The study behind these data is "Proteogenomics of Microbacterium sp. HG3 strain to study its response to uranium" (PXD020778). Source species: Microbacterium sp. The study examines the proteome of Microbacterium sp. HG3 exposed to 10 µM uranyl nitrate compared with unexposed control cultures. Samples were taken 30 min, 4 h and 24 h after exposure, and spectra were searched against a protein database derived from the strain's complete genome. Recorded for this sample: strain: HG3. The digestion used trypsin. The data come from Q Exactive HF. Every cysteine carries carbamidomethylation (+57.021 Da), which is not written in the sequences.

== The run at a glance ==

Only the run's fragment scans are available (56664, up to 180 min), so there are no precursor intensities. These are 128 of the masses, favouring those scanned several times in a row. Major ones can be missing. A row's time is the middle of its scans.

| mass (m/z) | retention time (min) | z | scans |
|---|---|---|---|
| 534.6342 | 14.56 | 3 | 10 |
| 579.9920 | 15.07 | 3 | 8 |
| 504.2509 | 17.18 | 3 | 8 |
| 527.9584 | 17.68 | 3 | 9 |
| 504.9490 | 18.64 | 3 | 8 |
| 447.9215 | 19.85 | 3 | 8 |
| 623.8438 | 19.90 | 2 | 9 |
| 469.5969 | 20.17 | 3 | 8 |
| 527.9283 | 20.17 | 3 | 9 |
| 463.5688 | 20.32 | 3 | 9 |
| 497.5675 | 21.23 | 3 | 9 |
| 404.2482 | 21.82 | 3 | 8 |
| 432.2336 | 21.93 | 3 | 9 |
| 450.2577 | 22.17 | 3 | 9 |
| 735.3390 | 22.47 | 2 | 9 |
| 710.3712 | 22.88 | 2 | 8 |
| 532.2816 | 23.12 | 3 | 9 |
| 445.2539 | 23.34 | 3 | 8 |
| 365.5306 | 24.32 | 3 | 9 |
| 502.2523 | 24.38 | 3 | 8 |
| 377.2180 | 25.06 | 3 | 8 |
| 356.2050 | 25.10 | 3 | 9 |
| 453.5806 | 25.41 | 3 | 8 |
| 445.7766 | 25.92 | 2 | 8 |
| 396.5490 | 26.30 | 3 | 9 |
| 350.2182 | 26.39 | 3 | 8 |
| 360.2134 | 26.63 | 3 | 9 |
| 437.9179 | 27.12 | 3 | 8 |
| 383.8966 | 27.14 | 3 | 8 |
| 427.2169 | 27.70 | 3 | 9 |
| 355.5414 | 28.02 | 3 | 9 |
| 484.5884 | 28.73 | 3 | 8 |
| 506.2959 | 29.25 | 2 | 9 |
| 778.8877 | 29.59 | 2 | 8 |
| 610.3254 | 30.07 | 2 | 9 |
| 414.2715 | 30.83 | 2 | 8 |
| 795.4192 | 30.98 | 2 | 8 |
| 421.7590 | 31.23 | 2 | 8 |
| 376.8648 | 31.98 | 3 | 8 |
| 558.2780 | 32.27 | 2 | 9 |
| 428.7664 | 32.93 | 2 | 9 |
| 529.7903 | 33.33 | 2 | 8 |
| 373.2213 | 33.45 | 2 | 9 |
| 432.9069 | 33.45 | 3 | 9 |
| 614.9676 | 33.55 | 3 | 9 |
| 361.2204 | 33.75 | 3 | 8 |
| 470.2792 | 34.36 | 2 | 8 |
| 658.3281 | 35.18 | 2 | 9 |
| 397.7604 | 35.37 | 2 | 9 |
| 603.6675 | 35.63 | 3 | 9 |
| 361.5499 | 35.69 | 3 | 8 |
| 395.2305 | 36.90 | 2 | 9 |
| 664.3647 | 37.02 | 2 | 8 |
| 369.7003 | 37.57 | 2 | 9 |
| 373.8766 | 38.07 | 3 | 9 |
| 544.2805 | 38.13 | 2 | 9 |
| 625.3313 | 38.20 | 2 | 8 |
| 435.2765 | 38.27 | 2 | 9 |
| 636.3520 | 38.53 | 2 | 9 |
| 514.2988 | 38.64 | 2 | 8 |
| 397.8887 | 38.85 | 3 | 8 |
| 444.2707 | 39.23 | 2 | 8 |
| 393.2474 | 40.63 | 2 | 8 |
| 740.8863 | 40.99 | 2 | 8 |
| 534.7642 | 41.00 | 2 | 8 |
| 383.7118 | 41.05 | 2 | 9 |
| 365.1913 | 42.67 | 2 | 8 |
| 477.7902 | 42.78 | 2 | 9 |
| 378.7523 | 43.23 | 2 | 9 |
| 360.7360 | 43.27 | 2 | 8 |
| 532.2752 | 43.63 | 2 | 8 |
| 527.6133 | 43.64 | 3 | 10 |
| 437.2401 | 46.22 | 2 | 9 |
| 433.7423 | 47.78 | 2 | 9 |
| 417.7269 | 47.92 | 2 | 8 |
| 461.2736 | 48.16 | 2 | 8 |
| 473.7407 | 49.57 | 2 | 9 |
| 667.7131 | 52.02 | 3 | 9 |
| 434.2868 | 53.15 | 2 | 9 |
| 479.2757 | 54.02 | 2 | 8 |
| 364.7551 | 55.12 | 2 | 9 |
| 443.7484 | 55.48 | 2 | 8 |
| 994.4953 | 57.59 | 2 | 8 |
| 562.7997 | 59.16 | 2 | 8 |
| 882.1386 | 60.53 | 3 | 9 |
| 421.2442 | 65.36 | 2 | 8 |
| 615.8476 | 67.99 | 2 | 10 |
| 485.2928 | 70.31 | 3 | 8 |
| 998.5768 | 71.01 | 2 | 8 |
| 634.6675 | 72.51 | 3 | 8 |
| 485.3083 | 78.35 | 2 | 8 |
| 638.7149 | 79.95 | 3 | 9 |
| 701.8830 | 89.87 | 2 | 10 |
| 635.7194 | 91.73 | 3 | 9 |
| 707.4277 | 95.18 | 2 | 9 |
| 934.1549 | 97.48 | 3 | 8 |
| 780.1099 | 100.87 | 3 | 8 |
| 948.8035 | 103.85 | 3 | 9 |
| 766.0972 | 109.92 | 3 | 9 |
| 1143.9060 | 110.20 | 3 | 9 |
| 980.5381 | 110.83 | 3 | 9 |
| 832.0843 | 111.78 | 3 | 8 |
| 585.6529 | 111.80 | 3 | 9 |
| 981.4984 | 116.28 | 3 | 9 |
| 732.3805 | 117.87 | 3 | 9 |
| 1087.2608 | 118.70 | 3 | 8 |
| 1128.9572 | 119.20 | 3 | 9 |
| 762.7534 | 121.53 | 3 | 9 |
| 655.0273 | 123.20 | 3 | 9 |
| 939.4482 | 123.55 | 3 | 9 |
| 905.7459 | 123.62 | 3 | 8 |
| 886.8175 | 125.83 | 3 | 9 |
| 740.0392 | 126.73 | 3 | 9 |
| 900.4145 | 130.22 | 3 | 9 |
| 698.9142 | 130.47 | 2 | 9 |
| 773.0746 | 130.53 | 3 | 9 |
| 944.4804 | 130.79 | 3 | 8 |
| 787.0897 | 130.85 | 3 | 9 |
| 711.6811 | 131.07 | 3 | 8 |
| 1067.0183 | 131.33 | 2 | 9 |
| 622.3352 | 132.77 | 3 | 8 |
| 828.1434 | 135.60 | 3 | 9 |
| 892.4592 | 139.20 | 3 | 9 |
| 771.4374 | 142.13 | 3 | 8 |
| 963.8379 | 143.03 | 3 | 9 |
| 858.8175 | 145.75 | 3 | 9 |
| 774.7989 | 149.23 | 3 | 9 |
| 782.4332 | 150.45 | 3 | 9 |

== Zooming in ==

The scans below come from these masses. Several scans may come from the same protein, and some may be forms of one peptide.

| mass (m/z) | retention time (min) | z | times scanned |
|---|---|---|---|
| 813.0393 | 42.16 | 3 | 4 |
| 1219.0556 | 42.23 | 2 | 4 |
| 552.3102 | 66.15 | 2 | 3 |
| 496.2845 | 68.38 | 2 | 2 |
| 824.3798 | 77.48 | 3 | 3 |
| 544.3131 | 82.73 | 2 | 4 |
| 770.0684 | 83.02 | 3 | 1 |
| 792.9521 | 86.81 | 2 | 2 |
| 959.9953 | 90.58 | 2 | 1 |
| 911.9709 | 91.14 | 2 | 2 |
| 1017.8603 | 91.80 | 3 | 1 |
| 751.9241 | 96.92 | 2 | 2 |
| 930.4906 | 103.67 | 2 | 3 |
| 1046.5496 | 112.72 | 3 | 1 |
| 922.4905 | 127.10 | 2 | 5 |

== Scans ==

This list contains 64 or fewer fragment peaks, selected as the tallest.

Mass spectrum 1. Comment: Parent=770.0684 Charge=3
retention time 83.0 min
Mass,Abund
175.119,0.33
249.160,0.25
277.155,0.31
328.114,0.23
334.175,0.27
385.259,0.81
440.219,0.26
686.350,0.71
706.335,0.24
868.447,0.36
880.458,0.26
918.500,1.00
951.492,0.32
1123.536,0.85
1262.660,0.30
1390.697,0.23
Rank 1: LDEKGYIVPGLGDAGDRLYGTV
ID confidence: 60%
Could also be: another sequence or form (confidence 40%)
Protein: Uracil phosphoribosyltransferase (upp, A0ACD4B8R1, Microbacterium maritypicum), if the peptide is right
Assigned peaks:
918.500	b8
1123.536	y11
951.492	y9
277.155	internal YI
334.175	internal GYI
880.458	y8
249.160	internal YI-CO
706.335	b6
1390.697	y14

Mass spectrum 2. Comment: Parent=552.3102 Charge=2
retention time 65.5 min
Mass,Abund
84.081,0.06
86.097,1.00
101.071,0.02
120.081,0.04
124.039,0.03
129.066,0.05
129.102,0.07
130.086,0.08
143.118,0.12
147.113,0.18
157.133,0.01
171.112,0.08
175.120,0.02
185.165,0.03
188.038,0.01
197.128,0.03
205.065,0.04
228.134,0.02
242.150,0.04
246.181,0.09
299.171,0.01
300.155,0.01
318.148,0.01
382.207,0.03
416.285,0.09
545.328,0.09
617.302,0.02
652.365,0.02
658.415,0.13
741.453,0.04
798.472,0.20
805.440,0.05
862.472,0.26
Rank 1: AGLGM(+15.99)LEGLVK
ID confidence: 99%
Could also be: -
Protein: Uracil phosphoribosyltransferase (upp, A0ACD4B8R1, Microbacterium maritypicum)
Assigned peaks:
86.097	immonium L/I
862.472	y8
798.472	y8-CH4SO
147.113	y1
658.415	y6
143.118	internal GL-CO
416.285	y4
545.328	y5
246.181	y2
171.112	internal GL
130.086	y1-NH3
129.102	y1-H2O
84.081	immonium K-NH3
129.066	b2
805.440	y7
741.453	y7-CH4SO
242.150	b3
205.065	internal GM(+15.99)
382.207	b5-CH4SO
228.134	internal GLG
101.071	a2
318.148	internal LGM(+15.99)
299.171	b4
300.155	internal LEG

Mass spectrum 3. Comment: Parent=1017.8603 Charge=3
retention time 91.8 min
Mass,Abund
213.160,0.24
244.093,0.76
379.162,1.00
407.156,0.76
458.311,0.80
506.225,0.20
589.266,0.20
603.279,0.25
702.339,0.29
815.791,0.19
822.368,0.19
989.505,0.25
Rank 1: DAGYVTIQILPVDEETNAAPRPQDLVAR
ID confidence: 60%
Could also be: another sequence or form (confidence 40%)
Assigned peaks:
379.162	a4
458.311	y4
407.156	b4
244.093	b3
989.505	y18(2+)
213.160	internal LV
589.266	b6-H2O
506.225	b5

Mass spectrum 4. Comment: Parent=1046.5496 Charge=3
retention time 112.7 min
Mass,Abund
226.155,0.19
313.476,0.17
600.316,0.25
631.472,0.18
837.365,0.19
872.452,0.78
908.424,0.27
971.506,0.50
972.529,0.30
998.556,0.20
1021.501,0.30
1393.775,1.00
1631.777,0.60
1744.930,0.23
Rank 1: RDYSSEVAIGPVDLEIPAGGITALIGPNGAGK
ID confidence: 60%
Could also be: another sequence or form (confidence 40%)
Protein: ATP-binding cassette domain-containing protein (NMQ05_03535, A0ACD4B8B4, Microbacterium maritypicum), if the peptide is right
Assigned peaks:
1393.775	y16
1631.777	b15
1021.501	b9
908.424	b8
600.316	y7
998.556	y11
837.365	b7

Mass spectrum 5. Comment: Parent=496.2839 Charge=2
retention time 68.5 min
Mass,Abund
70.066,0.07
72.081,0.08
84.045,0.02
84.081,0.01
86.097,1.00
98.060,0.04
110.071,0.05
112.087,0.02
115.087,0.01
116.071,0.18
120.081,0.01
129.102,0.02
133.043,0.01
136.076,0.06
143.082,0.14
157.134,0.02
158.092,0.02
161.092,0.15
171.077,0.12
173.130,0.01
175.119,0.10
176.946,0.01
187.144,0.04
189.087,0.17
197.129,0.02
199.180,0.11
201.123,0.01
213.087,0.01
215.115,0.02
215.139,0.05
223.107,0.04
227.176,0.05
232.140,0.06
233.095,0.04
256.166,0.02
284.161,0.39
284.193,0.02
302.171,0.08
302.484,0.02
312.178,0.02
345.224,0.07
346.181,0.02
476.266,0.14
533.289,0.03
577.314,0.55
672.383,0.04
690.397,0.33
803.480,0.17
Rank 1: STLLTMIGR
ID confidence: 99%
Could also be: -
Protein: ATP-binding cassette domain-containing protein (NMQ05_03535, A0ACD4B8B4, Microbacterium maritypicum)
Assigned peaks:
86.097	immonium L/I
577.314	y5
284.161	b3-H2O
690.397	y6
189.087	b2
803.480	y7
161.092	a2
476.266	y4
171.077	b2-H2O
199.180	internal LL-CO
175.119	y1
302.171	b3
345.224	y3
232.140	y2
215.139	internal TL
227.176	internal LL
233.095	internal TM
187.144	internal TL-CO
672.383	y6-H2O
215.115	y2-NH3
197.129	internal TL-H2O
112.087	immonium R-NH3
158.092	y1-NH3
346.181	internal LTM

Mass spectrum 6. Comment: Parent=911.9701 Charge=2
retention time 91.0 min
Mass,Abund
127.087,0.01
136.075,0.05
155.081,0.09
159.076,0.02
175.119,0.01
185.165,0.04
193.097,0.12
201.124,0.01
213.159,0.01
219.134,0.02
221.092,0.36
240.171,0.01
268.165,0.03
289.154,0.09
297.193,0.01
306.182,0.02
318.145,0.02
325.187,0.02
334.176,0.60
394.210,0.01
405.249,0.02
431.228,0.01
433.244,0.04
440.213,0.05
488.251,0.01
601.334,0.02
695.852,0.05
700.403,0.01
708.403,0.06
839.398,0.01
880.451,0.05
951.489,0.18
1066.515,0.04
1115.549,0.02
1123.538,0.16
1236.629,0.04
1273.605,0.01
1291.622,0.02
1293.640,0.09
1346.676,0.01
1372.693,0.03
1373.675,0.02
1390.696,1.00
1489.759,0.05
Rank 1: GYIVPGLGDAGDRLYGTV
ID confidence: 99%
Could also be: -
Protein: Uracil phosphoribosyltransferase (upp, A0ACD4B8R1, Microbacterium maritypicum)
Assigned peaks:
1390.696	y14
334.176	b3
221.092	b2
951.489	y9
1123.538	y11
193.097	a2
1293.640	y13
155.081	internal PG
708.403	y6
136.075	immonium Y
440.213	internal PGLGD
1489.759	y15
880.451	y8
695.852	y14(2+)
1236.629	y12
433.244	b4
1066.515	y10
185.165	internal IV-CO
1372.693	y14-H2O
268.165	internal PGL
405.249	a4
306.182	a3
219.134	y2
1373.675	y14-NH3
159.076	internal GT
325.187	internal PGLG
213.159	internal IV
127.087	internal PG-CO
201.124	y2-H2O
700.403	b7

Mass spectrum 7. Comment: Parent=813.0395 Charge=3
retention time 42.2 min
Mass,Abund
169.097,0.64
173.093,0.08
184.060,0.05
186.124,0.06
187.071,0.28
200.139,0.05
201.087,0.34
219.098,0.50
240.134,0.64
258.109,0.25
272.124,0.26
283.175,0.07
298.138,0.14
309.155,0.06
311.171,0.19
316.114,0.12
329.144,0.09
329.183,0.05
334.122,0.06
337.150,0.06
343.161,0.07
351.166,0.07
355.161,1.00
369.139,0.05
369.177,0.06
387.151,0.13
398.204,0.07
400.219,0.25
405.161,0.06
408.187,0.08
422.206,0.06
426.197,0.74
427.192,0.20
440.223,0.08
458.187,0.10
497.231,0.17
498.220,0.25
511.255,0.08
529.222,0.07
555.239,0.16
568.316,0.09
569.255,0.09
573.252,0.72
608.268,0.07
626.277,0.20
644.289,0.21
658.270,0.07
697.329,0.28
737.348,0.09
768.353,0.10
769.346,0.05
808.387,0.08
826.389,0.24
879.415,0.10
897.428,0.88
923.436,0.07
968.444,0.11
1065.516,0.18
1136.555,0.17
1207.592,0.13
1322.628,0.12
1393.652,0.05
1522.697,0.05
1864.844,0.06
Rank 1: KAEAPAEEAPAAADAEAAEAPAADAE
ID confidence: 99%
Could also be: -
Assigned peaks:
355.161	internal PAAD
897.428	b9
426.197	internal PAAAD
573.252	y6
240.134	b5-H2O(2+)
169.097	internal AP
219.098	y2
201.087	y2-H2O
697.329	b15(2+)
187.071	internal AD
272.124	internal AEA
498.220	internal PAEEA
258.109	internal AAD
400.219	b4
826.389	b8
644.289	y7
626.277	y7-H2O
311.171	b3-H2O
1065.516	b11
1136.555	b12
497.231	internal PAAADA
555.239	y6-H2O
298.138	internal EAP
1207.592	b13
387.151	y4-H2O
316.114	y3-H2O
1322.628	b14
458.187	y5-H2O
879.415	b9-H2O
568.316	b6
329.144	internal AAAD
808.387	b8-H2O
343.161	internal AEAA
334.122	y3
369.177	internal AEAP
405.161	y4
1864.844	b20
200.139	b2
1393.652	b15
1522.697	b16
329.183	b3

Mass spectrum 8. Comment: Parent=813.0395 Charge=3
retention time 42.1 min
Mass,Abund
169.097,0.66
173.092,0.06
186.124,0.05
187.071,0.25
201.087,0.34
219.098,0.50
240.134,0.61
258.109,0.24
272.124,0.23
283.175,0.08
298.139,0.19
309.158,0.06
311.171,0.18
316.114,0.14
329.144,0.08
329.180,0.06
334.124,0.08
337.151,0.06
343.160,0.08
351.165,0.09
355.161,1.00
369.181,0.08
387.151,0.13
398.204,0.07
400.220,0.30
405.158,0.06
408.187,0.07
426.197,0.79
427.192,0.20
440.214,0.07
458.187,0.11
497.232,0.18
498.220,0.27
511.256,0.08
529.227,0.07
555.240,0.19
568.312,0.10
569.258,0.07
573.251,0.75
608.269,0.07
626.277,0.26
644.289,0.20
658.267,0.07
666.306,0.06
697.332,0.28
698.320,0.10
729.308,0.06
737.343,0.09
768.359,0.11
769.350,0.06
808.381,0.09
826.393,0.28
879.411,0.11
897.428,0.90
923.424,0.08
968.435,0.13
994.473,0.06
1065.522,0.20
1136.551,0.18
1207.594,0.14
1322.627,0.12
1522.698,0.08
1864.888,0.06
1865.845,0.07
Same precursor as scan 7 and at about the same time. Shared peaks include that scan's b14, b15(2+), b16, y2, y3, y4, y6 and y7.
Rank 1: KAEAPAEEAPAAADAEAAEAPAADAE
ID confidence: 99%
Could also be: -
Assigned peaks:
355.161	internal PAAD
897.428	b9
426.197	internal PAAAD
573.251	y6
169.097	internal AP
240.134	b5-H2O(2+)
219.098	y2
201.087	y2-H2O
400.220	b4
826.393	b8
697.332	b15(2+)
498.220	internal PAEEA
626.277	y7-H2O
187.071	internal AD
258.109	internal AAD
272.124	internal AEA
644.289	y7
1065.522	b11
298.139	internal EAP
555.240	y6-H2O
311.171	b3-H2O
1136.551	b12
497.232	internal PAAADA
316.114	y3-H2O
1207.594	b13
387.151	y4-H2O
1322.627	b14
458.187	y5-H2O
879.411	b9-H2O
568.312	b6
808.381	b8-H2O
334.124	y3
343.160	internal AEAA
329.144	internal AAAD
1522.698	b16
440.214	b9-H2O(2+)
405.158	y4
329.180	b3
994.473	b10

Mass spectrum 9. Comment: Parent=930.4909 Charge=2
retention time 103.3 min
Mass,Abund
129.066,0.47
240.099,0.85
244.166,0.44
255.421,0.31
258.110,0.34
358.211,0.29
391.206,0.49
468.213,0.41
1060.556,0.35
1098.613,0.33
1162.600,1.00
Rank 1: EQLDVLSDEILTLM(+15.99)PK
ID confidence: 90%
Could also be: -
Assigned peaks:
1162.600	y10
240.099	b2-H2O
391.206	y3
244.166	y2
468.213	b4-H2O
258.110	b2

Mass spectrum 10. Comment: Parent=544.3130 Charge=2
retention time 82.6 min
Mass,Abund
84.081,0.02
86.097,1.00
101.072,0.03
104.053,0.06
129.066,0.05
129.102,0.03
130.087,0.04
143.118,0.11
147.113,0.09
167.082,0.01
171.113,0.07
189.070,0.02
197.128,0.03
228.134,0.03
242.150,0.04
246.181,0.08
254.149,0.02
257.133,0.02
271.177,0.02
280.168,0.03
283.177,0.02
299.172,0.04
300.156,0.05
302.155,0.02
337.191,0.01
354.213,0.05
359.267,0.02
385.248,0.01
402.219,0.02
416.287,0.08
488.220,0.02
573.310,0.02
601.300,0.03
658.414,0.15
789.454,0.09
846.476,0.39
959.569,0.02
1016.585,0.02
Compared with scan 2, the neutral mass is about 15.99 Da lighter. The peaks in common include that scan's b2, b3, b4, y1, y2, y4 and y6. Moved by the same mass: that scan's y7 to 789.454, y8 to 846.476.
Rank 1: AGLGMLEGLVK
ID confidence: 99%
Could also be: -
Protein: Uracil phosphoribosyltransferase (upp, A0ACD4B8R1, Microbacterium maritypicum)
Assigned peaks:
86.097	immonium L/I
846.476	y8
658.414	y6
143.118	internal GL-CO
789.454	y7
147.113	y1
416.287	y4
246.181	y2
171.113	internal GL
104.053	immonium M
129.066	b2
300.156	internal LEG
242.150	b3
299.172	b4
130.087	y1-NH3
129.102	y1-H2O
228.134	internal GLG
101.072	a2
84.081	immonium K-NH3
1016.585	y10
959.569	y9
359.267	y3
271.177	a4
302.155	internal LGM
189.070	internal GM

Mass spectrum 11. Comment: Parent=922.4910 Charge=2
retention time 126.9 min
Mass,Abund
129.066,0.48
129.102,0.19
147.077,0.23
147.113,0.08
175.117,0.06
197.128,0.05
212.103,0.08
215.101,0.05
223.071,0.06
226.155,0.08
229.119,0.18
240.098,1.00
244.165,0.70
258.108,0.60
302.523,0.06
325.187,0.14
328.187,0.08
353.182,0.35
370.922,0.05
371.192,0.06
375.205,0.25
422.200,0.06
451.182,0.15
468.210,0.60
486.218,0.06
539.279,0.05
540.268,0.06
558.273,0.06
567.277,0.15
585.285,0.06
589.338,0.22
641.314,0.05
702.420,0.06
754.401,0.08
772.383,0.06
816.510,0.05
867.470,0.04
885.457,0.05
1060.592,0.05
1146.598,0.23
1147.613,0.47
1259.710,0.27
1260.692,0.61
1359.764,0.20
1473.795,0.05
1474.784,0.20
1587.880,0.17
Compared with scan 9, the neutral mass is about 16.00 Da lighter. Recurring here: that scan's b2 and y2. Moved by the same mass: that scan's y3 to 375.205, y10 to 1146.598.
Rank 1: EQLDVLSDEILTLMPK
ID confidence: 99%
Could also be: -
Assigned peaks:
240.098	b2-H2O
244.165	y2
468.210	b4-H2O
258.108	b2
353.182	b3-H2O
375.205	y3
1146.598	y10
589.338	y5
129.102	y1-H2O
229.119	internal LD
567.277	b5-H2O
226.155	y2-H2O
328.187	internal LDV
147.113	y1
371.192	b3
486.218	b4
702.420	y6
585.285	b5
215.101	internal DV
1473.795	y13

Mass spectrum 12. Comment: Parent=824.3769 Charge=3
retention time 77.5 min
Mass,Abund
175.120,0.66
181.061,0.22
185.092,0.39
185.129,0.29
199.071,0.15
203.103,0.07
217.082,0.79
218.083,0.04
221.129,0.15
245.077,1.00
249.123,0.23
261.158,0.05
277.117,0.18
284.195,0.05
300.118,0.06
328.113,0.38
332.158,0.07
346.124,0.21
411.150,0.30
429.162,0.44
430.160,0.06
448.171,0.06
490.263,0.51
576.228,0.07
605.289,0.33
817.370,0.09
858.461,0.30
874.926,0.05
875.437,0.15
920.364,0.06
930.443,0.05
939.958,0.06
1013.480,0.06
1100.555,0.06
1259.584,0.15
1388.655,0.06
Rank 1: DETTFEPTTYAERLPDDLSDR
ID confidence: 90%
Could also be: -
Protein: Uracil phosphoribosyltransferase (upp, A0ACD4B8R1, Microbacterium maritypicum)
Assigned peaks:
245.077	b2
217.082	a2
175.120	y1
490.263	y4
429.162	b4-H2O
185.092	internal TT-H2O
328.113	b3-H2O
605.289	y5
249.123	internal TF
346.124	b3
277.117	internal FE
221.129	internal TF-CO
817.370	y7
203.103	internal TT
576.228	b5-H2O
874.926	y15(2+)
218.083	a2+i

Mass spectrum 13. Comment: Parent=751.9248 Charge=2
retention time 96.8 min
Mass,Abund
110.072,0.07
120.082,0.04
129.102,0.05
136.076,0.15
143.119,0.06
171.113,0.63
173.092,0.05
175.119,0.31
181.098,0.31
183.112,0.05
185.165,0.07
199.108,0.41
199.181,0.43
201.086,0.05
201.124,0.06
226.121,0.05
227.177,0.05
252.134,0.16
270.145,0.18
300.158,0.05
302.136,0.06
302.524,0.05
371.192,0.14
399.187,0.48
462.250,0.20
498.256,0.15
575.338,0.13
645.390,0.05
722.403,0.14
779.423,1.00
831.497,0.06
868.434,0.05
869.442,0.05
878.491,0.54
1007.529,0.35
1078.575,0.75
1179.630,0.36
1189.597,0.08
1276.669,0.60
Rank 1: LLPTAEVGFLGMVR
ID confidence: 99%
Could also be: -
Protein: Uracil phosphoribosyltransferase (upp, A0ACD4B8R1, Microbacterium maritypicum)
Assigned peaks:
779.423	y7
1078.575	y10
171.113	internal LG
1276.669	y12
878.491	y8
399.187	internal PTAE
199.181	a2
199.108	internal PT
1179.630	y11
1007.529	y9
175.119	y1
181.098	internal PT-H2O
462.250	y4
270.145	internal PTA
252.134	internal PTA-H2O
498.256	internal PTAEV
722.403	y6
575.338	y5
143.119	internal LG-CO
302.136	internal TAE
227.177	b2
300.158	internal AEV
201.086	internal AE
173.092	internal TA
120.082	immonium F

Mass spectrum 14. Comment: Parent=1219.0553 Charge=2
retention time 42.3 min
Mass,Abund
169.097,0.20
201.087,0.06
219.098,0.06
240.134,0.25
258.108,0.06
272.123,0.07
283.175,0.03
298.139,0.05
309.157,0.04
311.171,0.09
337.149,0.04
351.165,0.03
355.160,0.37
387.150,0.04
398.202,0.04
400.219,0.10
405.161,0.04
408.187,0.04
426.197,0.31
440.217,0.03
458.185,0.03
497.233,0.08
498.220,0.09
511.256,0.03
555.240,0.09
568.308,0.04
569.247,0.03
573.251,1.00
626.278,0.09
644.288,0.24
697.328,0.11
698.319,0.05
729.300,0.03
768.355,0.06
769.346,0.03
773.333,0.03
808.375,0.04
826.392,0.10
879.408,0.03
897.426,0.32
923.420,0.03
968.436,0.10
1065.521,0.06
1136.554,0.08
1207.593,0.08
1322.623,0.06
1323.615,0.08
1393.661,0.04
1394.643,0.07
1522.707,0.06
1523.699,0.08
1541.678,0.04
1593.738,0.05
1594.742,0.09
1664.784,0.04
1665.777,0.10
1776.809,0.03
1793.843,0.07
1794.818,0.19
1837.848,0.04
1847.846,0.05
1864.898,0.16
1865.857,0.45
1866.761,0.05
The same neutral mass as scan 7, in a different charge state and at about the same time. The peaks in common include that scan's b14, b15, b15(2+), b16, y2, y4, y6 and y7.
Rank 1: KAEAPAEEAPAAADAEAAEAPAADAE
ID confidence: 99%
Could also be: -
Assigned peaks:
573.251	y6
355.160	internal PAAD
897.426	b9
426.197	internal PAAAD
240.134	internal APA
644.288	y7
169.097	internal AP
697.328	b15(2+)
400.219	b4
826.392	b8
311.171	b3-H2O
1594.742	b17+i
626.278	y7-H2O
498.220	internal PAEEA
555.240	y6-H2O
1523.699	b16+i
1136.554	b12
1207.593	b13
1323.615	b14+i
497.233	internal PAAADA
272.123	internal AEA
1065.521	b11
1322.623	b14
201.087	y2-H2O
219.098	y2
258.108	internal AAD
1522.707	b16
1593.738	b17
298.139	internal EAP
405.161	y4
1664.784	b18
1393.661	b15
387.150	y4-H2O
568.308	b6
458.185	y5-H2O
773.333	y8

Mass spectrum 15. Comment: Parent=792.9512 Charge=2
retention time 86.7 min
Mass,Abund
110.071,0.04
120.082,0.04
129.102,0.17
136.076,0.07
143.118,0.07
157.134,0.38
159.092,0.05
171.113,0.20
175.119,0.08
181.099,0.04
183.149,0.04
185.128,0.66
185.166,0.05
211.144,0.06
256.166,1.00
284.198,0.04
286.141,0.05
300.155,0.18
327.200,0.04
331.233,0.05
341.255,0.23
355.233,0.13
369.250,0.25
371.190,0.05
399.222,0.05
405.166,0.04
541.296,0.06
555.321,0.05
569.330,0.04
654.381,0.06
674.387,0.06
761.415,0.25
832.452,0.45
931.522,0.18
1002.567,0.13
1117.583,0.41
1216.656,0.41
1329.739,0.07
Rank 1: ALAIVDAVASTGANALK
ID confidence: 99%
Could also be: -
Assigned peaks:
256.166	b3
185.128	b2
832.452	y9
1216.656	y13
1117.583	y12
157.134	a2
369.250	b4
761.415	y8
341.255	a4
171.113	internal AV
931.522	y10
129.102	y1-H2O
1002.567	y11
143.118	internal AV-CO
1329.739	y14
674.387	y7
654.381	b7
286.141	internal VDA
331.233	y3
399.222	internal AIVD
284.198	internal AIV

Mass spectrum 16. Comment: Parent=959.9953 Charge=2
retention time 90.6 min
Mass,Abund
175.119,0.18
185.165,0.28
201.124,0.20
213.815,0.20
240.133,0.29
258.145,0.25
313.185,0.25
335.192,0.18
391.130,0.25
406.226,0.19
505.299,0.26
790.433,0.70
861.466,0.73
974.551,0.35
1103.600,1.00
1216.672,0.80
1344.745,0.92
Rank 1: LSGMDAGAIEIAGLDVASTK
ID confidence: 99%
Could also be: -
Protein: ATP-binding cassette domain-containing protein (NMQ05_03535, A0ACD4B8B4, Microbacterium maritypicum)
Assigned peaks:
1103.600	y11
1344.745	y14
1216.672	y12
861.466	y9
790.433	y8
974.551	y10
240.133	b3-H2O
505.299	y5
391.130	internal SGMD
258.145	b3
313.185	internal AGAI
201.124	b2
406.226	y4
335.192	y3

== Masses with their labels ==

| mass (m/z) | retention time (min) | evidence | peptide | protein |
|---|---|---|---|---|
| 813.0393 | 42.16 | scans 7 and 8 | KAEAPAEEAPAAADAEAAEAPAADAE | - |
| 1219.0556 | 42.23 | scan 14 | KAEAPAEEAPAAADAEAAEAPAADAE | - |
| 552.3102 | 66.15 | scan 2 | AGLGM(+15.99)LEGLVK | upp |
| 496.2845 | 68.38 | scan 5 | STLLTMIGR | ATP-binding cassette domain-containing protein (A0ACD4B8B4) |
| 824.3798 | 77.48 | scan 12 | DETTFEPTTYAERLPDDLSDR | upp |
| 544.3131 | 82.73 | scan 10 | AGLGMLEGLVK | upp |
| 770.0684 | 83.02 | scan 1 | LDEKGYIVPGLGDAGDRLYGTV (uncertain) | upp, if the peptide is right |
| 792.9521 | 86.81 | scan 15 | ALAIVDAVASTGANALK | - |
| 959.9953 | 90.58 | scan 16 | LSGMDAGAIEIAGLDVASTK | ATP-binding cassette domain-containing protein (A0ACD4B8B4) |
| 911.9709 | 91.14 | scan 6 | GYIVPGLGDAGDRLYGTV | upp |
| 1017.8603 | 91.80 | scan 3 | DAGYVTIQILPVDEETNAAPRPQDLVAR (uncertain) | - |
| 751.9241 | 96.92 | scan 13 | LLPTAEVGFLGMVR | upp |
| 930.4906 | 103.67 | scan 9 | EQLDVLSDEILTLM(+15.99)PK | - |
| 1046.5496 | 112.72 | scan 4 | RDYSSEVAIGPVDLEIPAGGITALIGPNGAGK (uncertain) | ATP-binding cassette domain-containing protein (A0ACD4B8B4), if the peptide is right |
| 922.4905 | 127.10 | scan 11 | EQLDVLSDEILTLMPK | - |

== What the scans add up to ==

- Scans 2, 6, 10, 12 and 13: 4 peptides of Uracil phosphoribosyltransferase (upp, A0ACD4B8R1, Microbacterium maritypicum). These scans cover residues 79-124 and 193-210 of its 210 residues. Scan 1 may belong here too.
- Scans 5 and 16: 2 peptides of ATP-binding cassette domain-containing protein (NMQ05_03535, A0ACD4B8B4, Microbacterium maritypicum). These scans cover residues 41-69 of its 251 residues. Scan 4 may belong here too.